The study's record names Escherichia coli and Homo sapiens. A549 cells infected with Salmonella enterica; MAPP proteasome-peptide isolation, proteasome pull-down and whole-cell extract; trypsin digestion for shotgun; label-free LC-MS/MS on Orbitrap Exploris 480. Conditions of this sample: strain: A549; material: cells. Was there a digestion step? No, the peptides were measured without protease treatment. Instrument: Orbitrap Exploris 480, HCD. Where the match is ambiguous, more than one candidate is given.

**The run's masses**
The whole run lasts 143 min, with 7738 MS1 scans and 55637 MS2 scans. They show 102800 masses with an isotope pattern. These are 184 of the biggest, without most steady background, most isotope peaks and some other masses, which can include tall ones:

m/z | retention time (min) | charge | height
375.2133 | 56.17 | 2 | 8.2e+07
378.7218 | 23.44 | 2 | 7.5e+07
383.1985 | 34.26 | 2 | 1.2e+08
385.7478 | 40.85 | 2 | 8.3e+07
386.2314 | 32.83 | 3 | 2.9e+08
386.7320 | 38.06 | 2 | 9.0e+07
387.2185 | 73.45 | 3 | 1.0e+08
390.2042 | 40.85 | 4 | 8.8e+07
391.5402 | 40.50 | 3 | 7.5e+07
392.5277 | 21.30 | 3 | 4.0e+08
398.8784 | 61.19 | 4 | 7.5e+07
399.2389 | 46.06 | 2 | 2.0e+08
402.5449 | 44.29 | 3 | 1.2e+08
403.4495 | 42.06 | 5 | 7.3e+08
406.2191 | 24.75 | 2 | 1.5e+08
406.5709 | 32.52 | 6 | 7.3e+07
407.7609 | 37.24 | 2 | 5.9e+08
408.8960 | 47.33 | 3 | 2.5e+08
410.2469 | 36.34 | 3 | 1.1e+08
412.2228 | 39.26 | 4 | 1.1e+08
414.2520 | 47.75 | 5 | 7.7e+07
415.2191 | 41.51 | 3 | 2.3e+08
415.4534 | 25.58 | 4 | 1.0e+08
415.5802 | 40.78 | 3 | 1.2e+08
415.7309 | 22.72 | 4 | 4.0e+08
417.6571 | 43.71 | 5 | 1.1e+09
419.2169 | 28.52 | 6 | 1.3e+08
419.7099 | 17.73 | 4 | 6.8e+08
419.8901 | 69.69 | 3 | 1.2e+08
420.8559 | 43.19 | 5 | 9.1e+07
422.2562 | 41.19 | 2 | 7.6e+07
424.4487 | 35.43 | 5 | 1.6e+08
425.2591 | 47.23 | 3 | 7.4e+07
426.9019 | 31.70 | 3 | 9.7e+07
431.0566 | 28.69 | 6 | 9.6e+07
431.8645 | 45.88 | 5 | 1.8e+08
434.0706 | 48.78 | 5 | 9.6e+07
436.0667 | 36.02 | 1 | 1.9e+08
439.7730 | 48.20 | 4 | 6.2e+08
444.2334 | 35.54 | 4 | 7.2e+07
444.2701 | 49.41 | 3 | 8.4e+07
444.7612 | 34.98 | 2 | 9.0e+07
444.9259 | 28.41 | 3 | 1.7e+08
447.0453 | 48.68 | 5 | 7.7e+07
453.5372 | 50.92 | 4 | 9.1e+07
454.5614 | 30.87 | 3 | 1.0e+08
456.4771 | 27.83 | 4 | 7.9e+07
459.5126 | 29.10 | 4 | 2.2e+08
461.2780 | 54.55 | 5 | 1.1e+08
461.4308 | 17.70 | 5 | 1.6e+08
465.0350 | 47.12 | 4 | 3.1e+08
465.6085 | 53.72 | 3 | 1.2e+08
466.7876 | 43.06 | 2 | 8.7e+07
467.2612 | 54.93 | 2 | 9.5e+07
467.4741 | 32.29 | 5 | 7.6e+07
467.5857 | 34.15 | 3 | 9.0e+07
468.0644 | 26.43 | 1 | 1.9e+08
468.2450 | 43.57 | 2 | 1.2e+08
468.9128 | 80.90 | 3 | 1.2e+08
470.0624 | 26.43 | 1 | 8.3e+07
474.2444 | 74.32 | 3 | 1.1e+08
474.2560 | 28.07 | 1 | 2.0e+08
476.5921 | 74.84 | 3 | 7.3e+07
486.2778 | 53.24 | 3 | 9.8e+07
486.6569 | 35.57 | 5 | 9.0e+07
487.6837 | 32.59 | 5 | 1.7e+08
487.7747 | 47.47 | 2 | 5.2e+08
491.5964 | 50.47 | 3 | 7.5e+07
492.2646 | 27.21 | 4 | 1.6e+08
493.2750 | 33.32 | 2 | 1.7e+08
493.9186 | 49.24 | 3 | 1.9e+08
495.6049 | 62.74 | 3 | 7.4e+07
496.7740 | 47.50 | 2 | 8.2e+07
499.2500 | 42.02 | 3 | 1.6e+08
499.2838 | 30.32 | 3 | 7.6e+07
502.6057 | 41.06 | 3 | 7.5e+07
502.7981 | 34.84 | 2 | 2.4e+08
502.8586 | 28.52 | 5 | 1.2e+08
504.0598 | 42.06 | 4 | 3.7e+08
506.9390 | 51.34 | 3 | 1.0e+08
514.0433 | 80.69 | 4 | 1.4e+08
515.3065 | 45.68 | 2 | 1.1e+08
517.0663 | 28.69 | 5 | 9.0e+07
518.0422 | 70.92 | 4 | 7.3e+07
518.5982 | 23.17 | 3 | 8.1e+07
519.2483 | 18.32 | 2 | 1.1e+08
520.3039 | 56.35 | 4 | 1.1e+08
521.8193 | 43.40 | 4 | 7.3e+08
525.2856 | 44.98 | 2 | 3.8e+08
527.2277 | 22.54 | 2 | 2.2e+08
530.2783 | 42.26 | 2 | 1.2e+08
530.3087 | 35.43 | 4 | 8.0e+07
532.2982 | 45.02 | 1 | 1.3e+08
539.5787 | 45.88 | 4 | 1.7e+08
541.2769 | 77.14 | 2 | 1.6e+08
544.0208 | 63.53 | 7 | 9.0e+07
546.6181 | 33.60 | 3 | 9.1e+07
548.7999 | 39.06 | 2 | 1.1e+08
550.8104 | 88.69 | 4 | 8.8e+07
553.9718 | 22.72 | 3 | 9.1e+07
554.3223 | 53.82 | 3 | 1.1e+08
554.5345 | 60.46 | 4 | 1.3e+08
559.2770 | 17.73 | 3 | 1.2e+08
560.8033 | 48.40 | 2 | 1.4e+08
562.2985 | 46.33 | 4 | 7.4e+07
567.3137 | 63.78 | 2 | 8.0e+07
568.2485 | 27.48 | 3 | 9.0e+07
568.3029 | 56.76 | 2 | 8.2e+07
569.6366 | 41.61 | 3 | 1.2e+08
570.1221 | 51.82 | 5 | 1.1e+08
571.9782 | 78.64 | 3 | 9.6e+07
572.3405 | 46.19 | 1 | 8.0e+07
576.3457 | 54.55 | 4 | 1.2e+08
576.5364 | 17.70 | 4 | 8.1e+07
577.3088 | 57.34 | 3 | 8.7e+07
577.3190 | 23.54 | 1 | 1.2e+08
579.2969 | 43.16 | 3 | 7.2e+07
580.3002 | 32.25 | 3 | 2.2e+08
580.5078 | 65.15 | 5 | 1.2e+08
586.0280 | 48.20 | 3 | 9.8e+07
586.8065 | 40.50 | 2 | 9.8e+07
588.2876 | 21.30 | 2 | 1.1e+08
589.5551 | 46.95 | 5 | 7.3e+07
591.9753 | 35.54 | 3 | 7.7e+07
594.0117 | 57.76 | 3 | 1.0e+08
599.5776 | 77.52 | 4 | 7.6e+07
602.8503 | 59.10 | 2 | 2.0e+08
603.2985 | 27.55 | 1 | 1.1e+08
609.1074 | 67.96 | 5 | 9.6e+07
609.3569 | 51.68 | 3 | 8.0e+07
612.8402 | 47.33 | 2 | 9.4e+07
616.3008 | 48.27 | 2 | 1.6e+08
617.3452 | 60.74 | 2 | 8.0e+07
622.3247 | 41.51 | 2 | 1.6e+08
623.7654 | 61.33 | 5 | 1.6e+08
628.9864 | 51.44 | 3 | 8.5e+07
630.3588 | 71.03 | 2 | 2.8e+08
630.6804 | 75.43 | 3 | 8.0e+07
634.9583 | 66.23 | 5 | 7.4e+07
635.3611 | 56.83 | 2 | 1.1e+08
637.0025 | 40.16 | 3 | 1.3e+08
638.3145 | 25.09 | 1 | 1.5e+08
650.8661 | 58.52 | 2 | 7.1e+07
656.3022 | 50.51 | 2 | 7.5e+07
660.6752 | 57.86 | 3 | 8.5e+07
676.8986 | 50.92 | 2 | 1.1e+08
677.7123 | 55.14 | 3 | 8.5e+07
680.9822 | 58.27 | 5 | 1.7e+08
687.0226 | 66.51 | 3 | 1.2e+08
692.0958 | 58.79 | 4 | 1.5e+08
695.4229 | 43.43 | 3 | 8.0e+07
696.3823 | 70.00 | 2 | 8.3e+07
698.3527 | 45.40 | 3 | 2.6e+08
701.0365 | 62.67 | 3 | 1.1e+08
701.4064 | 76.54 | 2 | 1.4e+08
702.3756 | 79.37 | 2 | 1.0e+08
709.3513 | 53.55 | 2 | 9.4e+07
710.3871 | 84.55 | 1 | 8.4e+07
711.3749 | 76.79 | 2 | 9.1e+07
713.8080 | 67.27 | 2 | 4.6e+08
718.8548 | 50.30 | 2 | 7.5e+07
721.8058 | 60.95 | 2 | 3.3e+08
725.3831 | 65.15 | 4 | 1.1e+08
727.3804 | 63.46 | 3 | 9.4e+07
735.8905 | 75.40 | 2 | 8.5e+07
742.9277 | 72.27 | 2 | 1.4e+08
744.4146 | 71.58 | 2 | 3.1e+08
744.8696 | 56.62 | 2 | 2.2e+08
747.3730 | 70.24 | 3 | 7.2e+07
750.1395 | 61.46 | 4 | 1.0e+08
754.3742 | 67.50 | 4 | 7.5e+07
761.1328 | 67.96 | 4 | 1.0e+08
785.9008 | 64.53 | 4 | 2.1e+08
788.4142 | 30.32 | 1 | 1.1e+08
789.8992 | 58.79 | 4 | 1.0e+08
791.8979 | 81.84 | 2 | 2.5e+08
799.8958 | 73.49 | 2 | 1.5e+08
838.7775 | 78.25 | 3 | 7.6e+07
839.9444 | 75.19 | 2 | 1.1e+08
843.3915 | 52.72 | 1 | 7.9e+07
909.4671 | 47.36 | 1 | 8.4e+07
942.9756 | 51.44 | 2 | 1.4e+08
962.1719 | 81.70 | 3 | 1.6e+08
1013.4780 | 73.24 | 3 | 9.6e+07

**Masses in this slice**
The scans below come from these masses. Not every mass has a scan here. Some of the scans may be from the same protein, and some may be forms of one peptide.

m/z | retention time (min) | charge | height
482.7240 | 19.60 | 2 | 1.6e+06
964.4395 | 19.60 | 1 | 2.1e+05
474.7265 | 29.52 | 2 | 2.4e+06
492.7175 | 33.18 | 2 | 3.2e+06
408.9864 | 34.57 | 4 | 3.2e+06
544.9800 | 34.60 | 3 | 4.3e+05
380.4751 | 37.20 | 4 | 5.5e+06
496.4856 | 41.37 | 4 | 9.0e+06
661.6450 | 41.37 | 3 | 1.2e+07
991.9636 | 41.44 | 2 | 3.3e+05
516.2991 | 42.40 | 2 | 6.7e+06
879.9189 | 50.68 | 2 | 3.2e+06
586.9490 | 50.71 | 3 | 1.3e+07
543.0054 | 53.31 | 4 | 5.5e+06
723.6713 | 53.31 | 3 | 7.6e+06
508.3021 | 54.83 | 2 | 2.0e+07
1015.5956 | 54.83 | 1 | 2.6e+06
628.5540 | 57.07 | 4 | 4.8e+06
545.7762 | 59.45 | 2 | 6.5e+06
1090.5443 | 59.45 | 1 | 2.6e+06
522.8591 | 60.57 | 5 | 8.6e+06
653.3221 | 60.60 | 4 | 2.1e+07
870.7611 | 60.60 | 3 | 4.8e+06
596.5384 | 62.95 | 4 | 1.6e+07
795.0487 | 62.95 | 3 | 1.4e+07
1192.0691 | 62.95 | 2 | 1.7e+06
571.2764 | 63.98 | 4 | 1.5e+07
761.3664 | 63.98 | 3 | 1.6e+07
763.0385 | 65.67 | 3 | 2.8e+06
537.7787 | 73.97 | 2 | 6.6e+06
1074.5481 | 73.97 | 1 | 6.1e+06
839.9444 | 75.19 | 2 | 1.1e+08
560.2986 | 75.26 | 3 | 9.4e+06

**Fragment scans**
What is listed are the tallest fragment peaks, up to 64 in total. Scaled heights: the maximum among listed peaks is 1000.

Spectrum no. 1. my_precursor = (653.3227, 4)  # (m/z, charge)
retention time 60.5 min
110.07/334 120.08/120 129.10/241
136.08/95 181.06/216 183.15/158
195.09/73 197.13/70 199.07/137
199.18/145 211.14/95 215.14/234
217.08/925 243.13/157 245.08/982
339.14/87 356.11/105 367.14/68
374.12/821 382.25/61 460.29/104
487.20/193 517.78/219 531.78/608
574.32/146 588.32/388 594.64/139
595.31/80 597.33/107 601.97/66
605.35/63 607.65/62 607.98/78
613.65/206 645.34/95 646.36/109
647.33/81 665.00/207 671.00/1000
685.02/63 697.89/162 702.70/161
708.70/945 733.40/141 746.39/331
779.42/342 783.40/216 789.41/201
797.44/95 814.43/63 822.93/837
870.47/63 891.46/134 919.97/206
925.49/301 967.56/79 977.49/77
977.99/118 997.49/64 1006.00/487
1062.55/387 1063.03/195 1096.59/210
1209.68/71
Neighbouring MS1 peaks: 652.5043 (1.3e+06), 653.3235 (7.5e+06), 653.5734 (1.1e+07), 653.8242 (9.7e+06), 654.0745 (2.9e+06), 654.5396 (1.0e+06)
Best hit: DEELLGDGHSYSPRAIHSWLTRA
Chance of being right: 0.99
Other contenders: n/a
Source protein: Proteasome subunit beta type-4 (PSMB4, P28070)
Peaks accounted for: 110.07 (Imm-H), 136.08 (Imm-Y), 195.09 (internal-GH), 197.13 (internal-LT-H2O), 215.14 (internal-LT), 217.08 (a2), 243.13 (internal-EL), 245.08 (b2), 356.11 (b3-H2O), 367.14 (internal-GDGH), 374.12 (b3), 460.29 (y4), 487.20 (b4), 594.64 (y15^3+), 597.33 (y10-NH3^2+), 613.65 (y16^3+), 646.36 (y5), 671.00 (y18^3+), 697.89 (y12^2+), 708.70 (y19^3+), 733.40 (y6), 746.39 (y20^3+), 779.42 (y13^2+), 789.41 (y21^3+), 822.93 (y14^2+), 870.47 (y7), 891.46 (y15^2+), 919.97 (y16^2+), 977.49 (y17^2+), 977.99 (y17^2+ isotope), 997.49 (y18-NH3^2+), 1006.00 (y18^2+), 1062.55 (y19^2+)

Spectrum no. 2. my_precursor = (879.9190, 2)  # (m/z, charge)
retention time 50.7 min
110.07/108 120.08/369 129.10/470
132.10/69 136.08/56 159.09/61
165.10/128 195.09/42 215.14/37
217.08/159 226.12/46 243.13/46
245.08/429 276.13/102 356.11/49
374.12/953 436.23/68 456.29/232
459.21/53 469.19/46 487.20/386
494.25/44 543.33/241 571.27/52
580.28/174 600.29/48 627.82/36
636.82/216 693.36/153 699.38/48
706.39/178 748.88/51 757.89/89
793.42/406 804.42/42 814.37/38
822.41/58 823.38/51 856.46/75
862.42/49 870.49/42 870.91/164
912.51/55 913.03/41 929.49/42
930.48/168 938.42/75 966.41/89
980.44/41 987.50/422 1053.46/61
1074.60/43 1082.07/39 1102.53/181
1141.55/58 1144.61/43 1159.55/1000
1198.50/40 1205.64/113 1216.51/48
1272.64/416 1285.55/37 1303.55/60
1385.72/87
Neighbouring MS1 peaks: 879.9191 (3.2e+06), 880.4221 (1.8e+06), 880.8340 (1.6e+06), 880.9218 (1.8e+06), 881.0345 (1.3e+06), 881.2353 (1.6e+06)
Relative to scan 1, the neutral mass is about 851.44 Da lighter. Shared peaks include scan 1's b2, b3 and b4. Moved by the same mass, divided by the ion's charge: that scan's y16^2+ to 494.25 (y9^2+ here), y18^2+ to 580.28 (y11^2+ here), y19^2+ to 636.82 (y12^2+ here).
Best hit: DEELLGDGHSYSPRAI
Chance of being right: 0.99
Other contenders: n/a
Source protein: Proteasome subunit beta type-4 (PSMB4, P28070)
Peaks accounted for: 110.07 (Imm-H), 132.10 (y1), 136.08 (Imm-Y), 195.09 (internal-GH), 215.14 (internal-EL-CO), 217.08 (a2), 243.13 (internal-EL), 245.08 (b2), 356.11 (b3-H2O), 374.12 (b3), 456.29 (y4), 459.21 (a4), 469.19 (b4-H2O), 487.20 (b4), 494.25 (y9^2+), 543.33 (y5), 571.27 (y11-H2O^2+), 580.28 (y11^2+), 600.29 (b5), 627.82 (y12-H2O^2+), 636.82 (y12^2+), 693.36 (y13^2+), 706.39 (y6), 748.88 (y14-H2O^2+), 757.89 (y14^2+), 793.42 (y7), 814.37 (b15^2+), 822.41 (y15^2+), 870.91 (precursor-H2O^2+), 930.48 (y8), 938.42 (a9), 966.41 (b9), 987.50 (y9), 1102.53 (y10), 1141.55 (y11-H2O), 1159.55 (y11), 1198.50 (b11-H2O), 1216.51 (b11), 1272.64 (y12), 1303.55 (b12), 1385.72 (y13)

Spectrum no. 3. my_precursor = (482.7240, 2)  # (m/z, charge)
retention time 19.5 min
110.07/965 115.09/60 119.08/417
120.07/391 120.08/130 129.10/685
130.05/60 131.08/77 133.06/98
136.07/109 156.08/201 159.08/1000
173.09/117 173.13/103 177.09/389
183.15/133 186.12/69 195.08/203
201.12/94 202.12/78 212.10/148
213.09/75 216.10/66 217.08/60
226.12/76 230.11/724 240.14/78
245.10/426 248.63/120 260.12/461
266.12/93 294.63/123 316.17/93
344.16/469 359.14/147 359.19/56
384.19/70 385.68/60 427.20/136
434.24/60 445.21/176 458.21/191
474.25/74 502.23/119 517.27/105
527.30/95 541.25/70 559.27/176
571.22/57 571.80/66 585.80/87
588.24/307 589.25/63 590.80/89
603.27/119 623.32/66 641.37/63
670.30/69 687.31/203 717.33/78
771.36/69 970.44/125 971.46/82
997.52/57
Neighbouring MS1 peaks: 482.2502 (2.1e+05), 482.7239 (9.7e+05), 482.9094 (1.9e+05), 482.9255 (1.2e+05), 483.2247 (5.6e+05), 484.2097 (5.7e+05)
Best hit: TQNPM[Oxidation]VTGT
Chance of being right: 0.99
Other contenders: n/a
Source protein: Proteasome subunit beta type-4 (PSMB4, P28070)
Peaks accounted for: 120.07 (y1), 159.08 (y2-H2O), 173.13 (internal-VT-CO), 177.09 (y2), 201.12 (internal-VT), 202.12 (a2), 212.10 (b2-H2O), 213.09 (b2-NH3), 230.11 (b2), 245.10 (internal-PM[Oxidation]), 260.12 (y3-H2O), 344.16 (internal-PM[Oxidation]V), 359.14 (internal-NPM[Oxidation]), 359.19 (y4-H2O), 445.21 (internal-PM[Oxidation]VT), 458.21 (internal-NPM[Oxidation]V), 502.23 (internal-PM[Oxidation]VTG), 571.22 (b5-NH3), 588.24 (b5), 603.27 (y6-H2O), 687.31 (b6), 717.33 (y7-H2O)

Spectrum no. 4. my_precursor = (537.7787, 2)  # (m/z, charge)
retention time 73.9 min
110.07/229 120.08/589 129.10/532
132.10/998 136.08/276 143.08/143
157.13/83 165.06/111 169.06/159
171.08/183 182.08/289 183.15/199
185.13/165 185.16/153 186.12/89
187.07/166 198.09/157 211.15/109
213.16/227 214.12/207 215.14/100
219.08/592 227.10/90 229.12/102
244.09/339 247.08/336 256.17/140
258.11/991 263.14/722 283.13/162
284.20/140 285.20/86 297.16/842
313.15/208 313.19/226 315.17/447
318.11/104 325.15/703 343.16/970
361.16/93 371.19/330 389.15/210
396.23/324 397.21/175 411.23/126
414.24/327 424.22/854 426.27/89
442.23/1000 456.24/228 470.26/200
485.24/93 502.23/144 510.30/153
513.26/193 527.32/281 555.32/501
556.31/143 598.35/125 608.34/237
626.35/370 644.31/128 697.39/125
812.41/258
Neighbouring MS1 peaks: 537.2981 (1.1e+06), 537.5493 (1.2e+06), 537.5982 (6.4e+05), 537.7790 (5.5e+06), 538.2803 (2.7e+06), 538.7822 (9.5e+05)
Best hit: EGGVVIAADML
Chance of being right: 0.99
Other contenders: n/a
Source protein: Proteasome subunit beta type-4 (PSMB4, P28070)
Peaks accounted for: 132.10 (y1), 169.06 (b2-H2O), 187.07 (b2), 214.12 (internal-GGV), 244.09 (b3), 256.17 (internal-GVV), 258.11 (internal-AAD), 263.14 (y2), 284.20 (internal-VIA), 313.19 (internal-GGVV), 315.17 (a4), 318.11 (internal-ADM), 325.15 (b4-H2O), 343.16 (b4), 371.19 (internal-IAAD), 389.15 (internal-AADM), 424.22 (b5-H2O), 442.23 (b5), 502.23 (y5-H2O), 527.32 (a6), 555.32 (b6), 598.35 (a7), 608.34 (b7-H2O), 626.35 (b7), 697.39 (b8), 812.41 (b9)

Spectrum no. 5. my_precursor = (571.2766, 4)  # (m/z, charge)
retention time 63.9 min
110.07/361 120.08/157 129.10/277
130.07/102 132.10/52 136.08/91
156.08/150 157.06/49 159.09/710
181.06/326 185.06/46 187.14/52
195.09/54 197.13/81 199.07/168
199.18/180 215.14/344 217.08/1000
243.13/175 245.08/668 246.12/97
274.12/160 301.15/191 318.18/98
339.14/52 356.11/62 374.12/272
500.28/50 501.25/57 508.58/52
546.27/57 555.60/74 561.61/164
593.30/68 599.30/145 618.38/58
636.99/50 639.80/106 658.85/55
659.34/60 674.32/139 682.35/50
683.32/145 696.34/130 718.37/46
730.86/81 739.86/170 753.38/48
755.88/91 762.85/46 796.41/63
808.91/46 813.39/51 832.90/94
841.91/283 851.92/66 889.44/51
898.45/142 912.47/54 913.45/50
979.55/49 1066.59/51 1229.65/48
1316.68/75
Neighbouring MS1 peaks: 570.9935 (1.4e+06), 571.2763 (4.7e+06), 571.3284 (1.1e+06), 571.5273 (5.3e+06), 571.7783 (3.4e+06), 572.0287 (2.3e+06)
Relative to scan 1, the neutral mass is about 328.18 Da lighter. Shared peaks include that scan's b2 and b3. Shifted by that mass, divided by the ion's charge: scan 1's y4 to 132.10 (y1 here), y5 to 318.18 (y2 here), y14^2+ to 658.85 (y11^2+ here), y16^2+ to 755.88 (y13^2+ here), y17^2+ to 813.39 (y14^2+ here).
Best hit: DEELLGDGHSYSPRAIHSWL
Chance of being right: 0.99
Other contenders: n/a
Source protein: Proteasome subunit beta type-4 (PSMB4, P28070)
Peaks accounted for: 110.07 (Imm-H), 132.10 (y1), 136.08 (Imm-Y), 159.09 (Imm-W), 195.09 (internal-GH), 215.14 (internal-EL-CO), 217.08 (a2), 243.13 (internal-EL), 245.08 (b2), 246.12 (internal-SW-CO), 274.12 (internal-SW), 318.18 (y2), 356.11 (b3-H2O), 374.12 (b3), 561.61 (y15^3+), 599.30 (y16^3+), 636.99 (y17^3+), 658.85 (y11^2+), 718.37 (y12-H2O^2+), 755.88 (y13^2+), 813.39 (y14^2+), 832.90 (y15-H2O^2+), 841.91 (y15^2+), 889.44 (y16-H2O^2+), 898.45 (y16^2+), 979.55 (y8), 1066.59 (y9), 1229.65 (y10), 1316.68 (y11)

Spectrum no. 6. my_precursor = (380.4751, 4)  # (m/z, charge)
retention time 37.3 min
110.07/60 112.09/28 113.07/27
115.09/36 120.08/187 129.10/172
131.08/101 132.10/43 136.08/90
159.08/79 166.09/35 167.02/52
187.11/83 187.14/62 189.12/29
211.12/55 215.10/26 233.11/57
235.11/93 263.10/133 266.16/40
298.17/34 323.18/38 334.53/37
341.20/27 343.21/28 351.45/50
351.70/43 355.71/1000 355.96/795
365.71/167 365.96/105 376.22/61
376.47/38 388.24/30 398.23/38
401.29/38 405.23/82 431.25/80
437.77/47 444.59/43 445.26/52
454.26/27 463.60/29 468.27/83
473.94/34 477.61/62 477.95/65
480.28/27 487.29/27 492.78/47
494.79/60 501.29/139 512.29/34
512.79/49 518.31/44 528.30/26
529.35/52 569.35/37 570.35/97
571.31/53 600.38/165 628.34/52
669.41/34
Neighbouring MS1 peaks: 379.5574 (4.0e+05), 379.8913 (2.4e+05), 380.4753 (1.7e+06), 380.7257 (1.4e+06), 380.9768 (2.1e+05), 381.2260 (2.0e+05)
Best hit: ARFRNISRIMRV
Chance of being right: 0.90
Other contenders: n/a
Source protein: Proteasome subunit beta type-4 (PSMB4, P28070)
Peaks accounted for: 112.09 (Imm-R-NH3), 120.08 (Imm-F), 211.12 (b2-NH3), 266.16 (b4^2+), 323.18 (b5^2+), 334.53 (b8^3+), 376.22 (precursor-NH3^4+), 376.47 (precursor-NH3^4+ isotope), 405.23 (y3), 431.25 (y10^3+), 437.77 (y7^2+), 492.78 (b8-NH3^2+), 494.79 (y8^2+), 501.29 (b8^2+), 518.31 (y4), 628.34 (b5-NH3)

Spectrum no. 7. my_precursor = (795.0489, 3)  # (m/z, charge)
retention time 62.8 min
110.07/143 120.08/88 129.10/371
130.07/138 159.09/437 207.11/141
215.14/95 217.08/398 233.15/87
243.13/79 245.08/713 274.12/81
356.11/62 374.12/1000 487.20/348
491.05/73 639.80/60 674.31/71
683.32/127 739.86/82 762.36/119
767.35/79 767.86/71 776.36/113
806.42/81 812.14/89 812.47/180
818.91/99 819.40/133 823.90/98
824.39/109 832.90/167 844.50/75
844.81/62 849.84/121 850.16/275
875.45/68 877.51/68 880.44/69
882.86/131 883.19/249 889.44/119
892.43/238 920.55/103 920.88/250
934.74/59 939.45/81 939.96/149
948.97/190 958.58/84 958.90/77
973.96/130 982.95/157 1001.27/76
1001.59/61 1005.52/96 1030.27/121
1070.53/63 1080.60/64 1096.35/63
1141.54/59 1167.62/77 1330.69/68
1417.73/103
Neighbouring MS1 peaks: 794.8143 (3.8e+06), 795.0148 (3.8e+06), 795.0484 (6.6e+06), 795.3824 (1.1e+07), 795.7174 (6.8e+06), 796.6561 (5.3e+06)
Compared with scan 5, the neutral mass is about 101.05 Da heavier. The peaks in common include that scan's b2 and b3. Moved by the same mass: scan 5's y1 to 233.15 (y2 here), y8 to 1080.60 (y9 here), y9 to 1167.62 (y10 here), y10 to 1330.69 (y11 here), y11 to 1417.73 (y12 here).
Best hit: DEELLGDGHSYSPRAIHSWLT
Chance of being right: 0.99
Other contenders: n/a
Source protein: Proteasome subunit beta type-4 (PSMB4, P28070)
Peaks accounted for: 110.07 (Imm-H), 159.09 (Imm-W), 215.14 (y2-H2O), 217.08 (a2), 233.15 (y2), 243.13 (internal-EL), 245.08 (b2), 274.12 (internal-SW), 356.11 (b3-H2O), 374.12 (b3), 487.20 (b4), 806.42 (y14^2+), 892.43 (y16^2+), 939.45 (b17^2+), 939.96 (y17-H2O^2+), 948.97 (y17^2+), 973.96 (b18-H2O^2+), 982.95 (b18^2+), 1005.52 (y18^2+), 1080.60 (y9), 1167.62 (y10), 1330.69 (y11), 1417.73 (y12)

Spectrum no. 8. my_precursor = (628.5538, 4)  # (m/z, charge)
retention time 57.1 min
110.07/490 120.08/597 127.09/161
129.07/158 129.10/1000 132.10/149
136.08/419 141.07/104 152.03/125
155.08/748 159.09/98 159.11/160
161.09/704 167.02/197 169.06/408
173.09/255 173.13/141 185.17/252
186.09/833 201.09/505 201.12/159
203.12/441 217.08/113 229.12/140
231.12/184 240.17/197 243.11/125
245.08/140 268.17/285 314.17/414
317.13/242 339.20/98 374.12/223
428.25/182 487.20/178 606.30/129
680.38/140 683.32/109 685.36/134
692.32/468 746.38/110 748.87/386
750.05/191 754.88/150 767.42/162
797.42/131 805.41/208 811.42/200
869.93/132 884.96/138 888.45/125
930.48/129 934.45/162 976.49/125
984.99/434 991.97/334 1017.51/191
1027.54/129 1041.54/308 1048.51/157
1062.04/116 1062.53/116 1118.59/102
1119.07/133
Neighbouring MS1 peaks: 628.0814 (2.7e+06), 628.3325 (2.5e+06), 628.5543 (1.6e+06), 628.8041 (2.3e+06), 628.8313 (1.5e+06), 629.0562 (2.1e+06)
Best hit: GQMVIDEELLGDGHSYSPRAIHS
Chance of being right: 0.99
Other contenders: n/a
Source protein: Proteasome subunit beta type-4 (PSMB4, P28070)
Peaks accounted for: 110.07 (Imm-H), 136.08 (Imm-Y), 169.06 (b2-NH3), 186.09 (b2), 243.11 (y2), 317.13 (b3), 374.12 (internal-DEE), 487.20 (internal-IDEE), 606.30 (y11^2+), 680.38 (y6), 683.32 (y13-H2O^2+), 692.32 (y13^2+), 748.87 (y14^2+), 767.42 (y7), 805.41 (y15^2+), 869.93 (y16^2+), 930.48 (y8), 934.45 (y17^2+), 991.97 (y18^2+), 1017.51 (y9), 1048.51 (y19^2+)

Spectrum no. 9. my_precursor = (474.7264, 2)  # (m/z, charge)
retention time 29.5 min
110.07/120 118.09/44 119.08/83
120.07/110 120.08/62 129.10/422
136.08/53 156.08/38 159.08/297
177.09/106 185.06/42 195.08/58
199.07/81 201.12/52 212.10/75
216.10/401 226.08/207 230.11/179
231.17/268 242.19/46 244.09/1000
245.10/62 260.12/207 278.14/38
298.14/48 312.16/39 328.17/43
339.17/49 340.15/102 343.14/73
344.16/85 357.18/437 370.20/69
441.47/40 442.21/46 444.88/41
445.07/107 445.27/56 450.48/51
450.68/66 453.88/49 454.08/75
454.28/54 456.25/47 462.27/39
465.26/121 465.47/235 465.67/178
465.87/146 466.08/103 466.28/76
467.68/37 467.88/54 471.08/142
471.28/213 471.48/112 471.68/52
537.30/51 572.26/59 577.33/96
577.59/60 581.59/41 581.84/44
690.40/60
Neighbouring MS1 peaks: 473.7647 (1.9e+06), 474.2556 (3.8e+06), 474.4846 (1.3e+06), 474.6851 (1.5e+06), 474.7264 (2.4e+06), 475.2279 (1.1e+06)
Relative to scan 3, this peptide measures about 16.00 Da lighter. Shared peaks include scan 3's b2, y1 and y2. Shifted by that mass: scan 3's b5 to 572.26.
Best hit: TQNPMVTGT
Chance of being right: 0.99
Other contenders: n/a
Source protein: Proteasome subunit beta type-4 (PSMB4, P28070)
Peaks accounted for: 120.07 (y1), 159.08 (y2-H2O), 177.09 (y2), 212.10 (b2-H2O), 230.11 (b2), 260.12 (y3-H2O), 278.14 (y3), 344.16 (b3), 572.26 (b5)

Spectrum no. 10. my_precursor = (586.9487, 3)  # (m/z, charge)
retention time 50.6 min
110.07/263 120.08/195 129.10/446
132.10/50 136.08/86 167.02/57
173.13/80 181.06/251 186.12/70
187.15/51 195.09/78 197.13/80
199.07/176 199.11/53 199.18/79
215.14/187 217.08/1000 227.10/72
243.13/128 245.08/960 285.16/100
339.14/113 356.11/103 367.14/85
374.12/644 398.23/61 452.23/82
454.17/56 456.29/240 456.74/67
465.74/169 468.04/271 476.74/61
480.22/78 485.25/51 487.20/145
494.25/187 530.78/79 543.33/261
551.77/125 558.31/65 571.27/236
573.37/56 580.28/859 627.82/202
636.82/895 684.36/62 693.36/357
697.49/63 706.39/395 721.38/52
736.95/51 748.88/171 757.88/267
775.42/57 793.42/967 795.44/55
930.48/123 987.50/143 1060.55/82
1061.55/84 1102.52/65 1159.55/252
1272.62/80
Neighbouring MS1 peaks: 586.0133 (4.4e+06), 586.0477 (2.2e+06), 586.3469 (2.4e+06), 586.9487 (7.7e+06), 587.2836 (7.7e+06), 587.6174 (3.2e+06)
Same neutral mass as scan 2, at another charge and at about the same time. Shared peaks include that scan's y9^2+, y10, y11, y11^2+, y12, y12^2+, y13^2+ and y14^2+.
Best hit: DEELLGDGHSYSPRAI
Chance of being right: 0.99
Other contenders: n/a
Source protein: Proteasome subunit beta type-4 (PSMB4, P28070)
Peaks accounted for: 110.07 (Imm-H), 132.10 (y1), 136.08 (Imm-Y), 195.09 (internal-GH), 215.14 (internal-EL-CO), 217.08 (a2), 243.13 (internal-EL), 245.08 (b2), 356.11 (b3-H2O), 367.14 (internal-GDGH), 374.12 (b3), 456.29 (y4), 456.74 (y8-H2O^2+), 465.74 (y8^2+), 485.25 (y9-H2O^2+), 487.20 (b4), 494.25 (y9^2+), 543.33 (y5), 551.77 (y10^2+), 571.27 (y11-H2O^2+), 580.28 (y11^2+), 627.82 (y12-H2O^2+), 636.82 (y12^2+), 684.36 (y13-H2O^2+), 693.36 (y13^2+), 706.39 (y6), 748.88 (y14-H2O^2+), 757.88 (y14^2+), 793.42 (y7), 930.48 (y8), 987.50 (y9), 1102.52 (y10), 1159.55 (y11), 1272.62 (y12)

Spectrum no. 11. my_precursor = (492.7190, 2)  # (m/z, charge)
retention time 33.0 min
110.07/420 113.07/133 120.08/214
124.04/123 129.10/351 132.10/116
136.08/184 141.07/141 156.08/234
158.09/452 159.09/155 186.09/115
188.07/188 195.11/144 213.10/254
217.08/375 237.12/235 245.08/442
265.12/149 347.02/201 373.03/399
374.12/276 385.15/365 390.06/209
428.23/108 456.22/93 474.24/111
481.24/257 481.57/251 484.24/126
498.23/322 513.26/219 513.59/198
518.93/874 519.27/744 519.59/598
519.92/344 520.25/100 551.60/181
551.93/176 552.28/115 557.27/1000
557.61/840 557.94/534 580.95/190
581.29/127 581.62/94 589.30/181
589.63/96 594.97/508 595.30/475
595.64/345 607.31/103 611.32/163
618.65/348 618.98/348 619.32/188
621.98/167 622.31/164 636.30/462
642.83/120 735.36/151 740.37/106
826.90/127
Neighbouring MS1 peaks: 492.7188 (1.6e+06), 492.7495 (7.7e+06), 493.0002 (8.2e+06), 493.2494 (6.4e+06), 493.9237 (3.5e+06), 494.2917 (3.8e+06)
Compared with scan 2, this peptide measures about 774.40 Da lighter. Shared peaks include that scan's b2 and b3. Moved by the same mass: scan 2's y8 to 156.08 (y1 here), y9 to 213.10 (y2 here), y11 to 385.15 (y4 here), y12 to 498.23 (y5 here), y13 to 611.32 (y6 here).
Best hit: DEELLGDGH
Chance of being right: 0.95
Other contenders: n/a
Source protein: Proteasome subunit beta type-4 (PSMB4, P28070)
Peaks accounted for: 110.07 (Imm-H), 156.08 (y1), 213.10 (y2), 217.08 (a2), 245.08 (b2), 374.12 (b3), 385.15 (y4), 498.23 (y5), 611.32 (y6)

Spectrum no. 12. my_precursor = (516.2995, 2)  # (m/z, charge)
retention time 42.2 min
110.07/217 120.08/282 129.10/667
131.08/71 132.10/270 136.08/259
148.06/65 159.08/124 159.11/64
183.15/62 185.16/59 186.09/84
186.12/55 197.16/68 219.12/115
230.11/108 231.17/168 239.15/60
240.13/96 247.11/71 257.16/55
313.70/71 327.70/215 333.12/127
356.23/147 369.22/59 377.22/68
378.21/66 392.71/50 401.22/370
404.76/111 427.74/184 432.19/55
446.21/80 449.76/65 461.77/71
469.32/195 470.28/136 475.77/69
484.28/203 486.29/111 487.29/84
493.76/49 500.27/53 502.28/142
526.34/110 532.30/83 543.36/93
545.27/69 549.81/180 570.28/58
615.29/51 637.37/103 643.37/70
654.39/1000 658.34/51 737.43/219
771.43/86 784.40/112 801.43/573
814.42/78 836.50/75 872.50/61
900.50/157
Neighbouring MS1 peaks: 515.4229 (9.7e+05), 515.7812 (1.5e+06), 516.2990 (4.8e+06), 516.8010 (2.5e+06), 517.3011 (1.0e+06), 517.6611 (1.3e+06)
Best hit: KQVLGQM[Oxidation]VI
Chance of being right: 0.99
Other contenders: n/a
Source protein: Proteasome subunit beta type-4 (PSMB4, P28070)
Peaks accounted for: 132.10 (y1), 186.09 (internal-GQ), 219.12 (internal-M[Oxidation]V-CO), 231.17 (y2), 239.15 (b2-H2O), 240.13 (b2-NH3), 247.11 (internal-M[Oxidation]V), 257.16 (b2), 327.70 (b6^2+), 333.12 (internal-GQM[Oxidation]), 356.23 (b3), 378.21 (y3), 392.71 (b7-NH3^2+), 401.22 (b7^2+), 432.19 (internal-GQM[Oxidation]V), 446.21 (internal-LGQM[Oxidation]), 469.32 (b4), 526.34 (b5), 637.37 (b6-NH3), 654.39 (b6), 737.43 (b7-CH4SO), 784.40 (b7-NH3), 801.43 (b7), 836.50 (b8-CH4SO), 872.50 (a8), 900.50 (b8)

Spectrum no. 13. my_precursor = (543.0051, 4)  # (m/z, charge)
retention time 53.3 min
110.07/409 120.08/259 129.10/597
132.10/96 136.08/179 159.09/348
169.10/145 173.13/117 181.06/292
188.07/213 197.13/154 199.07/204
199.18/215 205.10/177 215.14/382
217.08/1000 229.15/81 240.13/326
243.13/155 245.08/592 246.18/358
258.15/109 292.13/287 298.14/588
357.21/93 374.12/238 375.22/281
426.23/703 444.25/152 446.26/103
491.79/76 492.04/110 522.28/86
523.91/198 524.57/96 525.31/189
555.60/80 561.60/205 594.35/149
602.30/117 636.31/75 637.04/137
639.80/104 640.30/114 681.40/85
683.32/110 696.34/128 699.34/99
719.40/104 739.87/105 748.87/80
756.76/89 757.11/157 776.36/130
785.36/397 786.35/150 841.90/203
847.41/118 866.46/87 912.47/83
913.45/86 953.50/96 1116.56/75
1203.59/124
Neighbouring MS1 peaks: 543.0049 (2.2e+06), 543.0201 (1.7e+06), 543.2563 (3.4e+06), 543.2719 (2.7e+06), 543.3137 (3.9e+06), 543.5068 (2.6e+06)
Relative to scan 5, the neutral mass is about 113.09 Da lighter. The peaks in common include scan 5's b2 and b3. Shifted by that mass: that scan's y2 to 205.10 (y1 here), y8 to 866.46 (y7 here), y9 to 953.50 (y8 here), y10 to 1116.56 (y9 here), y11 to 1203.59 (y10 here).
Best hit: DEELLGDGHSYSPRAIHSW
Chance of being right: 0.99
Other contenders: n/a
Source protein: Proteasome subunit beta type-4 (PSMB4, P28070)
Peaks accounted for: 110.07 (Imm-H), 136.08 (Imm-Y), 159.09 (Imm-W), 205.10 (y1), 217.08 (a2), 245.08 (b2), 292.13 (y2), 374.12 (b3), 523.91 (y14^3+), 561.60 (y15^3+), 602.30 (y10^2+), 699.34 (y12^2+), 776.36 (y14-H2O^2+), 785.36 (y14^2+), 841.90 (y15^2+), 866.46 (y7), 953.50 (y8), 1116.56 (y9), 1203.59 (y10)

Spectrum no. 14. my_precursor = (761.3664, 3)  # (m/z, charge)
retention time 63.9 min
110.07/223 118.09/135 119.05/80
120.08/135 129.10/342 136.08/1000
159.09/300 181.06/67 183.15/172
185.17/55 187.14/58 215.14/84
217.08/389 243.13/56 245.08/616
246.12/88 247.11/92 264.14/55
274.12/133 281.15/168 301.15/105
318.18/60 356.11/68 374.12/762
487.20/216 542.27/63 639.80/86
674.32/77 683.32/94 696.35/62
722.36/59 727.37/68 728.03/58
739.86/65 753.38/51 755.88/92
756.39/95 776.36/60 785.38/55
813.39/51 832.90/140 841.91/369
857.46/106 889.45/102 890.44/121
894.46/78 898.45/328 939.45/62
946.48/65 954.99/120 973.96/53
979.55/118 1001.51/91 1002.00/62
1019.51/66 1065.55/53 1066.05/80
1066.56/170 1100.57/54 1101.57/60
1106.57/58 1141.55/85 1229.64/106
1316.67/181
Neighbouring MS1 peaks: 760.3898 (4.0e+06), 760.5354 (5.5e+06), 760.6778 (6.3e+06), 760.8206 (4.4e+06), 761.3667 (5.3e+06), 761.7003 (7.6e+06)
The same neutral mass as scan 5, at another charge and at about the same time. The peaks in common include that scan's y2, y8, y10, y11, y13^2+, y14^2+, y15^2+ and y16^2+.
Best hit: DEELLGDGHSYSPRAIHSWL
Chance of being right: 0.99
Other contenders: n/a
Source protein: Proteasome subunit beta type-4 (PSMB4, P28070)
Peaks accounted for: 110.07 (Imm-H), 136.08 (Imm-Y), 159.09 (Imm-W), 215.14 (internal-EL-CO), 217.08 (a2), 243.13 (internal-EL), 245.08 (b2), 246.12 (internal-SW-CO), 274.12 (internal-SW), 318.18 (y2), 356.11 (b3-H2O), 374.12 (b3), 487.20 (b4), 542.27 (y4), 727.37 (y12^2+), 755.88 (y13^2+), 756.39 (y13^2+ isotope), 813.39 (y14^2+), 832.90 (y15-H2O^2+), 841.91 (y15^2+), 889.45 (y16-H2O^2+), 898.45 (y16^2+), 939.45 (b17^2+), 946.48 (y17-NH3^2+), 954.99 (y17^2+), 973.96 (b18-H2O^2+), 979.55 (y8), 1019.51 (y18^2+), 1141.55 (precursor^2+), 1229.64 (y10), 1316.67 (y11)

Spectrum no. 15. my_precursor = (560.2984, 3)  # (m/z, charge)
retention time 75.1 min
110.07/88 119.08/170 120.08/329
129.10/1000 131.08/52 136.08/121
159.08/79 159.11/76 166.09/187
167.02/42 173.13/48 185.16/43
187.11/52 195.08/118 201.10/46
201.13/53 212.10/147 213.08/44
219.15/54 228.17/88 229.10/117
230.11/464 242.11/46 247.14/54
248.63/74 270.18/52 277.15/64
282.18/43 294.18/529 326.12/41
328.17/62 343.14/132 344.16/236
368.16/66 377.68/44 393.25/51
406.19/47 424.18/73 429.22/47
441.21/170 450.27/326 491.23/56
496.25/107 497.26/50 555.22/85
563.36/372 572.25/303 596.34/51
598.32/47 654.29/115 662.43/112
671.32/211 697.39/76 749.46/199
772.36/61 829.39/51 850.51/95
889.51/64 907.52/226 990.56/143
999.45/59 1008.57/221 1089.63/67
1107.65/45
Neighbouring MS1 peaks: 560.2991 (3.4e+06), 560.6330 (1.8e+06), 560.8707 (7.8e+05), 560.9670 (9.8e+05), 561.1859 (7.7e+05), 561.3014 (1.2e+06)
Relative to scan 9, the neutral mass is about 730.44 Da heavier. Shared peaks include that scan's b2, b3 and b5. Shifted by that mass: that scan's y1 to 850.51 (y8 here), y2 to 907.52 (y9 here), y3 to 1008.57 (y10 here).
Best hit: TQNPMVTGTSVLGVKF
Chance of being right: 0.99
Other contenders: n/a
Source protein: Proteasome subunit beta type-4 (PSMB4, P28070)
Peaks accounted for: 120.08 (Imm-F), 131.08 (internal-TG-CO), 159.08 (internal-TG), 159.11 (internal-SV-CO), 166.09 (y1), 173.13 (internal-VT-CO), 187.11 (internal-SV), 201.13 (internal-VT), 212.10 (b2-H2O), 213.08 (b2-NH3), 228.17 (internal-VK), 229.10 (internal-PM), 230.11 (b2), 270.18 (internal-VLG), 277.15 (y2-NH3), 282.18 (y5^2+), 294.18 (y2), 328.17 (internal-PMV), 343.14 (internal-NPM), 344.16 (b3), 393.25 (y3), 424.18 (b4-NH3), 429.22 (internal-PMVT), 441.21 (b4), 450.27 (y4), 555.22 (b5-NH3), 563.36 (y5), 572.25 (b5), 654.29 (b6-NH3), 662.43 (y6), 671.32 (b6), 749.46 (y7), 772.36 (b7), 829.39 (b8), 850.51 (y8), 889.51 (y9-H2O), 907.52 (y9), 990.56 (y10-H2O), 999.45 (b10-H2O), 1008.57 (y10), 1089.63 (y11-H2O), 1107.65 (y11)

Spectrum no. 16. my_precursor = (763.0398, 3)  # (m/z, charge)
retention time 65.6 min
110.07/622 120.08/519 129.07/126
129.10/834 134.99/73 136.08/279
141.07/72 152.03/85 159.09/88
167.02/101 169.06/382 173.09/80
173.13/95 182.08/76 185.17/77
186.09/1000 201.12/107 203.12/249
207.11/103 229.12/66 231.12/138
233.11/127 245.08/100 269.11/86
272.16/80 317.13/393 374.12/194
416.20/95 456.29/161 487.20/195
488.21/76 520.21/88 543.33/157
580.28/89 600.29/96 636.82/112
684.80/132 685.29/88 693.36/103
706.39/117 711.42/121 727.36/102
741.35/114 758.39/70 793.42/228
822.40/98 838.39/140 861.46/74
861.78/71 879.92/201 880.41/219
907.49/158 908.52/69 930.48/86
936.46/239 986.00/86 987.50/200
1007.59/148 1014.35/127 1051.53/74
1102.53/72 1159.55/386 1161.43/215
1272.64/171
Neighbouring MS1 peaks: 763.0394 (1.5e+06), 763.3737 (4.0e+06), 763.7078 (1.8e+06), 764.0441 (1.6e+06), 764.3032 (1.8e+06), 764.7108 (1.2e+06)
Compared with scan 8, this peptide measures about 224.09 Da lighter. The peaks in common include scan 8's b2 and b3. Shifted by that mass, divided by the ion's charge: that scan's y6 to 456.29 (y4 here), y7 to 543.33 (y5 here), y8 to 706.39 (y6 here), y9 to 793.42 (y7 here), y13^2+ to 580.28 (y11^2+ here).
Best hit: GQMVIDEELLGDGHSYSPRAI
Chance of being right: 0.99
Other contenders: n/a
Source protein: Proteasome subunit beta type-4 (PSMB4, P28070)
Peaks accounted for: 110.07 (Imm-H), 136.08 (Imm-Y), 169.06 (b2-NH3), 186.09 (b2), 201.12 (internal-ID-CO), 203.12 (internal-MV-CO), 229.12 (internal-ID), 231.12 (internal-MV), 245.08 (internal-DE), 317.13 (b3), 374.12 (internal-DEE), 416.20 (b4), 456.29 (y4), 487.20 (internal-IDEE), 543.33 (y5), 580.28 (y11^2+), 636.82 (y12^2+), 693.36 (y13^2+), 706.39 (y6), 793.42 (y7), 822.40 (y15^2+), 879.92 (y16^2+), 930.48 (y8), 936.46 (y17^2+), 986.00 (y18^2+), 987.50 (y9), 1051.53 (y19^2+), 1102.53 (y10), 1159.55 (y11), 1272.64 (y12)

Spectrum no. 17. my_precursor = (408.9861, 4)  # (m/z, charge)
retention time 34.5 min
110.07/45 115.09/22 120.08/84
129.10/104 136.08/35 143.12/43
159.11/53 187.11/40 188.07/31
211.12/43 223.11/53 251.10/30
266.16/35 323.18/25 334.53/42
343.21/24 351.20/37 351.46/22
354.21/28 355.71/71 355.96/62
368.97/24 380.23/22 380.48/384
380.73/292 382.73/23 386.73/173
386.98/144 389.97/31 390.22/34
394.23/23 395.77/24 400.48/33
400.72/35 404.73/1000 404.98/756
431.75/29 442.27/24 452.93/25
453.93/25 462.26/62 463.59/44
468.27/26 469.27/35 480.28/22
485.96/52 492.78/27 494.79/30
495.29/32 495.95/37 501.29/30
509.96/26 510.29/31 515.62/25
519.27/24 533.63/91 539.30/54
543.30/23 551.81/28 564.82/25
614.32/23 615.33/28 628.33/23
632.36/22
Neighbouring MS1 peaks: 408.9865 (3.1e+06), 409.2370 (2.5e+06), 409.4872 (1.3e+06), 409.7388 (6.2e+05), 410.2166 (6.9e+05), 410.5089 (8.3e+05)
Compared with scan 6, the neutral mass is about 114.04 Da heavier. Shared peaks include scan 6's b4^2+, b5^2+, b8^2+ and b8^3+. Shifted by that mass, divided by the ion's charge: scan 6's y3 to 519.27 (y4 here), y4 to 632.36 (y5 here), y7^2+ to 494.79 (y8^2+ here), y8^2+ to 551.81 (y9^2+ here), y10^3+ to 469.27 (y11^3+ here).
Best hit: ARFRNISRIMRVN
Chance of being right: 0.90
Other contenders: n/a
Source protein: Proteasome subunit beta type-4 (PSMB4, P28070)
Peaks accounted for: 120.08 (Imm-F), 211.12 (b2-NH3), 266.16 (b4^2+), 323.18 (b5^2+), 334.53 (b8^3+), 404.73 (precursor-NH3^4+), 404.98 (precursor-NH3^4+ isotope), 469.27 (y11^3+), 492.78 (b8-NH3^2+), 494.79 (y8^2+), 495.29 (y8^2+ isotope), 501.29 (b8^2+), 519.27 (y4), 543.30 (y9-NH3^2+), 551.81 (y9^2+), 615.33 (y5-NH3), 628.33 (b5-NH3), 632.36 (y5)

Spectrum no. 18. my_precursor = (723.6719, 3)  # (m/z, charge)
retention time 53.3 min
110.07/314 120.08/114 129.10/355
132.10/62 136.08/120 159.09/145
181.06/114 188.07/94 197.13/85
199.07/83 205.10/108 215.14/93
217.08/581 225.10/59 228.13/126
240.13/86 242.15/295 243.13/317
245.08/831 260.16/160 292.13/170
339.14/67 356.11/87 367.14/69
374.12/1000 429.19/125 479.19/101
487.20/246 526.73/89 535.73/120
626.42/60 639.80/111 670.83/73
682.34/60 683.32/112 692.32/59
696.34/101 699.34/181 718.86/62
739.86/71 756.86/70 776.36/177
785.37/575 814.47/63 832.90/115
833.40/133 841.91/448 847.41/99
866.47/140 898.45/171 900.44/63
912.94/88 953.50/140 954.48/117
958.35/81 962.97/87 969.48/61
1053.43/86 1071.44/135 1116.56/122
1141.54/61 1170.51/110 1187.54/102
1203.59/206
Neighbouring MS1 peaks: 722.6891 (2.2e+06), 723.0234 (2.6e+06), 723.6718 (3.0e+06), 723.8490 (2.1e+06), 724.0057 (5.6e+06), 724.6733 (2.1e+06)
Same neutral mass as scan 13, in a different charge state and at about the same time. Recurring here: scan 13's y2, y7, y8, y9, y10, y12^2+, y14^2+ and y15^2+.
Best hit: DEELLGDGHSYSPRAIHSW
Chance of being right: 0.99
Other contenders: n/a
Source protein: Proteasome subunit beta type-4 (PSMB4, P28070)
Peaks accounted for: 110.07 (Imm-H), 136.08 (Imm-Y), 159.09 (Imm-W), 205.10 (y1), 215.14 (internal-EL-CO), 217.08 (a2), 225.10 (internal-HS), 243.13 (internal-EL), 245.08 (b2), 292.13 (y2), 356.11 (b3-H2O), 367.14 (internal-GDGH), 374.12 (b3), 429.19 (y3), 487.20 (b4), 670.83 (y11^2+), 699.34 (y12^2+), 756.86 (y13^2+), 776.36 (y14-H2O^2+), 785.37 (y14^2+), 832.90 (y15-H2O^2+), 833.40 (y15-H2O^2+ isotope), 841.91 (y15^2+), 866.47 (y7), 898.45 (y16^2+), 953.50 (y8), 962.97 (y17^2+), 1116.56 (y9), 1203.59 (y10)

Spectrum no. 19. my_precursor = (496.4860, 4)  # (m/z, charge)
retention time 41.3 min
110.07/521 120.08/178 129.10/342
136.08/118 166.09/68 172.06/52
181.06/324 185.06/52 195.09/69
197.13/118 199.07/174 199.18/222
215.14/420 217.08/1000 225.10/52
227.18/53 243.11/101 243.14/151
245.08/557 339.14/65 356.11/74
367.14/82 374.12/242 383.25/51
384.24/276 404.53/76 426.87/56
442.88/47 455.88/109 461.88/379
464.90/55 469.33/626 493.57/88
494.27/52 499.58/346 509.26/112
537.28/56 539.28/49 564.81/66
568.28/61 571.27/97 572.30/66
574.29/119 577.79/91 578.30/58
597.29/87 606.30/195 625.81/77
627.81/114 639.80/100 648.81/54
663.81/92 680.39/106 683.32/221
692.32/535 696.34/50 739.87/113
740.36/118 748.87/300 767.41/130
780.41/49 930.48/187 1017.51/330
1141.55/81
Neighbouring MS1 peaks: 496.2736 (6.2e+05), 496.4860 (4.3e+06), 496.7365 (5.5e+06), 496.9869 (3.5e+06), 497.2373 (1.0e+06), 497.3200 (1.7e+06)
Relative to scan 13, the neutral mass is about 186.08 Da lighter. Shared peaks include that scan's b2 and b3. Moved by the same mass, divided by the ion's charge: that scan's y7 to 680.39 (y6 here), y8 to 767.41 (y7 here), y9 to 930.48 (y8 here), y10 to 1017.51 (y9 here), y10^2+ to 509.26 (y9^2+ here).
Best hit: DEELLGDGHSYSPRAIHS
Chance of being right: 0.99
Other contenders: n/a
Source protein: Proteasome subunit beta type-4 (PSMB4, P28070)
Peaks accounted for: 110.07 (Imm-H), 136.08 (Imm-Y), 195.09 (internal-GH), 199.18 (internal-LL-CO), 215.14 (internal-EL-CO), 217.08 (a2), 225.10 (y2-H2O), 227.18 (internal-LL), 243.11 (y2), 243.14 (internal-EL), 245.08 (b2), 356.11 (b3-H2O), 367.14 (internal-GDGH), 374.12 (b3), 404.53 (y11^3+), 442.88 (y12^3+), 461.88 (y13^3+), 499.58 (y14^3+), 509.26 (y9^2+), 537.28 (y15^3+), 577.79 (y10^2+), 597.29 (y11-H2O^2+), 606.30 (y11^2+), 663.81 (y12^2+), 680.39 (y6), 683.32 (y13-H2O^2+), 692.32 (y13^2+), 739.87 (y14-H2O^2+), 740.36 (y14-H2O^2+ isotope), 748.87 (y14^2+), 767.41 (y7), 930.48 (y8), 1017.51 (y9)

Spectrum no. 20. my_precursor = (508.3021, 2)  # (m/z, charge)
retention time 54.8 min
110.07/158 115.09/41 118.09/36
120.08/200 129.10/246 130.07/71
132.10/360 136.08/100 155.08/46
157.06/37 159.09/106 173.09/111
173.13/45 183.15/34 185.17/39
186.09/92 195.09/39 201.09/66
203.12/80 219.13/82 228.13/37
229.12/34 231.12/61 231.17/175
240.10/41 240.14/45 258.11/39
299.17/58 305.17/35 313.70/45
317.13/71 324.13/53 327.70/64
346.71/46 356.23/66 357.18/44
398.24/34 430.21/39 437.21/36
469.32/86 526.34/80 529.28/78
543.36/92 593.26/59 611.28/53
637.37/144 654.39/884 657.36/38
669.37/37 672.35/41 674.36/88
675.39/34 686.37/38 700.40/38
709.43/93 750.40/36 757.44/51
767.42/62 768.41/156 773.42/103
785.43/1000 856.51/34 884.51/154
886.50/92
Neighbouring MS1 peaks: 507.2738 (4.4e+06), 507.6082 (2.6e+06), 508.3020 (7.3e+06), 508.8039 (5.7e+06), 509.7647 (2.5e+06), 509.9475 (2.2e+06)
Relative to scan 12, this peptide measures about 15.99 Da lighter. The peaks in common include scan 12's b3, b4, b5, b6, b6^2+, y1 and y2. Moved by the same mass: scan 12's b7 to 785.43, b8 to 884.51.
Best hit: KQVLGQMVI
Chance of being right: 0.99
Other contenders: n/a
Source protein: Proteasome subunit beta type-4 (PSMB4, P28070)
Peaks accounted for: 132.10 (y1), 186.09 (internal-GQ), 203.12 (internal-MV-CO), 228.13 (internal-QV), 231.12 (internal-MV), 231.17 (y2), 240.14 (b2-NH3), 299.17 (internal-LGQ), 317.13 (internal-GQM), 327.70 (b6^2+), 356.23 (b3), 398.24 (internal-QVLG), 430.21 (internal-LGQM), 469.32 (b4), 526.34 (b5), 637.37 (b6-NH3), 654.39 (b6), 757.44 (a7), 767.42 (b7-H2O), 768.41 (b7-NH3), 785.43 (b7), 856.51 (a8), 884.51 (b8)

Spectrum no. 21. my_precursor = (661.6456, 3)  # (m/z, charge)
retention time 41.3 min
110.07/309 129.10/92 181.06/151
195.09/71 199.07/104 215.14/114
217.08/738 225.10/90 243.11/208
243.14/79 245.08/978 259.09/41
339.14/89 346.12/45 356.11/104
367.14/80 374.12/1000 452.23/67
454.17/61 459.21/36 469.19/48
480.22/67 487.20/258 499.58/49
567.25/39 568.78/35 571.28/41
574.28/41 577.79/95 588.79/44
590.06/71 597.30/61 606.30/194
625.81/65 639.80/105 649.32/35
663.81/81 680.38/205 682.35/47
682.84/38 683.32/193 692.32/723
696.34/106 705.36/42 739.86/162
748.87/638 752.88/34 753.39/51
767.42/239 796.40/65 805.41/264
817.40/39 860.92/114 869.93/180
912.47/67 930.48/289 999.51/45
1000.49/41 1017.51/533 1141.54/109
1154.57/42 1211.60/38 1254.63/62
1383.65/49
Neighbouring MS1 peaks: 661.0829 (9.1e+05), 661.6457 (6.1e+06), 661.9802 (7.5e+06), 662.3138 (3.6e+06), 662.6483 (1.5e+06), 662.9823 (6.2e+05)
Same neutral mass as scan 19, at another charge and at about the same time. The peaks in common include scan 19's y7, y8, y9, y10^2+, y11^2+, y12^2+, y13^2+ and y14^2+.
Best hit: DEELLGDGHSYSPRAIHS
Chance of being right: 0.99
Other contenders: n/a
Source protein: Proteasome subunit beta type-4 (PSMB4, P28070)
Peaks accounted for: 110.07 (Imm-H), 195.09 (internal-GH), 215.14 (internal-EL-CO), 217.08 (a2), 225.10 (y2-H2O), 243.11 (y2), 243.14 (internal-EL), 245.08 (b2), 259.09 (internal-EE), 346.12 (a3), 356.11 (b3-H2O), 367.14 (internal-GDGH), 374.12 (b3), 459.21 (a4), 469.19 (b4-H2O), 487.20 (b4), 568.78 (y10-H2O^2+), 577.79 (y10^2+), 597.30 (y11-H2O^2+), 606.30 (y11^2+), 663.81 (y12^2+), 680.38 (y6), 683.32 (y13-H2O^2+), 692.32 (y13^2+), 739.86 (y14-H2O^2+), 748.87 (y14^2+), 767.42 (y7), 796.40 (y15-H2O^2+), 805.41 (y15^2+), 860.92 (y16-H2O^2+), 869.93 (y16^2+), 912.47 (y8-H2O), 930.48 (y8), 1000.49 (y9-NH3), 1017.51 (y9), 1154.57 (y10), 1211.60 (y11), 1383.65 (y13)

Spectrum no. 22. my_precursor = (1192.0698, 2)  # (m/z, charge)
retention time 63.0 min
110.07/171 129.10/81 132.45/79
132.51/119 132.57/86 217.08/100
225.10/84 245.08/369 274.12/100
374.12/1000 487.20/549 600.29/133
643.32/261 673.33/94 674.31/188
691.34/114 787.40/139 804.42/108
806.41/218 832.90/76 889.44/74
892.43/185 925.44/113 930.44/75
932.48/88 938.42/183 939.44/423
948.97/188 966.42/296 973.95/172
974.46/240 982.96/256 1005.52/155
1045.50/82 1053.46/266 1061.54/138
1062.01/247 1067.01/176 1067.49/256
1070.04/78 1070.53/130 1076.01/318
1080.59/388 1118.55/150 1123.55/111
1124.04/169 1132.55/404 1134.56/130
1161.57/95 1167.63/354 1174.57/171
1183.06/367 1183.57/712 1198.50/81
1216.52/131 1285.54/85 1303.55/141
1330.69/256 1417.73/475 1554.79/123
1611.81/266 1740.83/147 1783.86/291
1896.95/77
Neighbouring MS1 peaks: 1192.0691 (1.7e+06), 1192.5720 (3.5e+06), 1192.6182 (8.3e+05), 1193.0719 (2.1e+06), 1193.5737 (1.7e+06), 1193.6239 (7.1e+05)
The same neutral mass as scan 7, at another charge and at about the same time. Recurring here: that scan's y9, y10, y11, y12, y14^2+, y16^2+, y17^2+ and y18^2+.
Best hit: DEELLGDGHSYSPRAIHSWLT
Chance of being right: 0.99
Other contenders: n/a
Source protein: Proteasome subunit beta type-4 (PSMB4, P28070)
Peaks accounted for: 110.07 (Imm-H), 217.08 (a2), 225.10 (internal-HS), 245.08 (b2), 274.12 (internal-SW), 374.12 (b3), 487.20 (b4), 600.29 (b5), 643.32 (y5), 806.41 (y14^2+), 892.43 (y16^2+), 930.44 (b17-H2O^2+), 938.42 (a9), 939.44 (b17^2+), 948.97 (y17^2+), 966.42 (b9), 973.95 (b18-H2O^2+), 974.46 (b18-NH3^2+), 982.96 (b18^2+), 1005.52 (y18^2+), 1067.49 (b19-NH3^2+), 1070.04 (y19^2+), 1076.01 (b19^2+), 1080.59 (y9), 1123.55 (b20-H2O^2+), 1124.04 (b20-NH3^2+), 1132.55 (b20^2+), 1134.56 (y20^2+), 1167.63 (y10), 1183.06 (precursor-H2O^2+), 1183.57 (precursor-NH3^2+), 1198.50 (b11-H2O), 1216.52 (b11), 1285.54 (b12-H2O), 1303.55 (b12), 1330.69 (y11), 1417.73 (y12), 1554.79 (y13), 1611.81 (y14), 1740.83 (b16), 1783.86 (y16), 1896.95 (y17)

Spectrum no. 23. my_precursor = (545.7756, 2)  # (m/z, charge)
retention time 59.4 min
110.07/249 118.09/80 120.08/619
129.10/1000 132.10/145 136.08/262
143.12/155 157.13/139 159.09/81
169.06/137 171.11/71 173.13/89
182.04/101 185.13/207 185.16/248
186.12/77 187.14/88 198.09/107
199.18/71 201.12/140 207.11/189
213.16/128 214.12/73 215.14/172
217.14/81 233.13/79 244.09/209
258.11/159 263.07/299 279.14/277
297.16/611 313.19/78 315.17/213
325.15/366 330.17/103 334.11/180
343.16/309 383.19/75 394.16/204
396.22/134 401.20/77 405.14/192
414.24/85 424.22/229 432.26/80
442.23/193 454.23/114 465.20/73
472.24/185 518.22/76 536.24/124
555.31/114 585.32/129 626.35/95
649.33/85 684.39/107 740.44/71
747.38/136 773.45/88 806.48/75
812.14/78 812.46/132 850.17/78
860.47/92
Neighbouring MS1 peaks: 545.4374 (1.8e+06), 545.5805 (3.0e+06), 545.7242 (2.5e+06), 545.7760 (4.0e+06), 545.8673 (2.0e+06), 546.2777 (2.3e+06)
Relative to scan 4, this peptide measures about 15.99 Da heavier. Shared peaks include scan 4's b3, b4, b5, b6, b7 and y1. Moved by the same mass: scan 4's y2 to 279.14.
Best hit: EGGVVIAADM[Oxidation]L
Chance of being right: 0.99
Other contenders: n/a
Source protein: Proteasome subunit beta type-4 (PSMB4, P28070)
Peaks accounted for: 132.10 (y1), 169.06 (b2-H2O), 214.12 (internal-GGV), 215.14 (y2-CH4SO), 244.09 (b3), 258.11 (internal-AAD), 279.14 (y2), 313.19 (internal-GGVV), 315.17 (a4), 325.15 (b4-H2O), 330.17 (y3-CH4SO), 334.11 (internal-ADM[Oxidation]), 343.16 (b4), 394.16 (y3), 401.20 (y4-CH4SO), 405.14 (internal-AADM[Oxidation]), 424.22 (b5-H2O), 442.23 (b5), 465.20 (y4), 472.24 (y5-CH4SO), 518.22 (y5-H2O), 536.24 (y5), 555.31 (b6), 585.32 (y6-CH4SO), 626.35 (b7), 649.33 (y6), 684.39 (y7-CH4SO)

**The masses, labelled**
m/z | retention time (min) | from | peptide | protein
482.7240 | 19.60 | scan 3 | TQNPM[Oxidation]VTGT | PSMB4
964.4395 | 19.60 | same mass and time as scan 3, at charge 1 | TQNPM[Oxidation]VTGT | PSMB4
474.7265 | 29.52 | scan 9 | TQNPMVTGT | PSMB4
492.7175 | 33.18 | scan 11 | DEELLGDGH | PSMB4
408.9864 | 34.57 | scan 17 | ARFRNISRIMRVN | PSMB4
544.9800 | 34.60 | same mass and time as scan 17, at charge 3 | ARFRNISRIMRVN | PSMB4
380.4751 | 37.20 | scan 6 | ARFRNISRIMRV | PSMB4
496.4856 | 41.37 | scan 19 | DEELLGDGHSYSPRAIHS | PSMB4
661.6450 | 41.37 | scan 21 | DEELLGDGHSYSPRAIHS | PSMB4
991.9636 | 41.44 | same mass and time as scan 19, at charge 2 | DEELLGDGHSYSPRAIHS | PSMB4
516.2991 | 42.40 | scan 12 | KQVLGQM[Oxidation]VI | PSMB4
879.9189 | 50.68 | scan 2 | DEELLGDGHSYSPRAI | PSMB4
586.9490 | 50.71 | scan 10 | DEELLGDGHSYSPRAI | PSMB4
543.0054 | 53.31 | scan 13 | DEELLGDGHSYSPRAIHSW | PSMB4
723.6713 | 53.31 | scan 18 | DEELLGDGHSYSPRAIHSW | PSMB4
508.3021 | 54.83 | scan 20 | KQVLGQMVI | PSMB4
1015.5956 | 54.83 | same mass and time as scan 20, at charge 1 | KQVLGQMVI | PSMB4
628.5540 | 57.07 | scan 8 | GQMVIDEELLGDGHSYSPRAIHS | PSMB4
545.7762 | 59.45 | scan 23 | EGGVVIAADM[Oxidation]L | PSMB4
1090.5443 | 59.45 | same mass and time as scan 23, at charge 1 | EGGVVIAADM[Oxidation]L | PSMB4
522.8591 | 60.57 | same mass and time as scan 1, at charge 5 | DEELLGDGHSYSPRAIHSWLTRA | PSMB4
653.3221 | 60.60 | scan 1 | DEELLGDGHSYSPRAIHSWLTRA | PSMB4
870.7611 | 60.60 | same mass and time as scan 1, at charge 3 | DEELLGDGHSYSPRAIHSWLTRA | PSMB4
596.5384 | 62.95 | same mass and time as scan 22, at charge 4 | DEELLGDGHSYSPRAIHSWLT | PSMB4
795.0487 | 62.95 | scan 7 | DEELLGDGHSYSPRAIHSWLT | PSMB4
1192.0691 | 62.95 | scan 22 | DEELLGDGHSYSPRAIHSWLT | PSMB4
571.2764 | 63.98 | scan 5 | DEELLGDGHSYSPRAIHSWL | PSMB4
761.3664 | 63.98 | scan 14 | DEELLGDGHSYSPRAIHSWL | PSMB4
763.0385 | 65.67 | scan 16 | GQMVIDEELLGDGHSYSPRAI | PSMB4
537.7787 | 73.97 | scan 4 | EGGVVIAADML | PSMB4
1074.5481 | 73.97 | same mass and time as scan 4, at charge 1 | EGGVVIAADML | PSMB4
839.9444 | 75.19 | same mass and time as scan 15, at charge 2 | TQNPMVTGTSVLGVKF | PSMB4
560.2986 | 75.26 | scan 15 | TQNPMVTGTSVLGVKF | PSMB4

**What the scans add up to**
- Scans 1, 2, 3, 4, 5, 6, 7, 8, 9, 10, 11, 12, 13, 14, 15, 16, 17, 18, 19, 20, 21, 22 and 23: 15 peptides of Proteasome subunit beta type-4 (PSMB4, P28070). These scans cover residues 46-72, 79-91 and 109-140 of its 264 residues.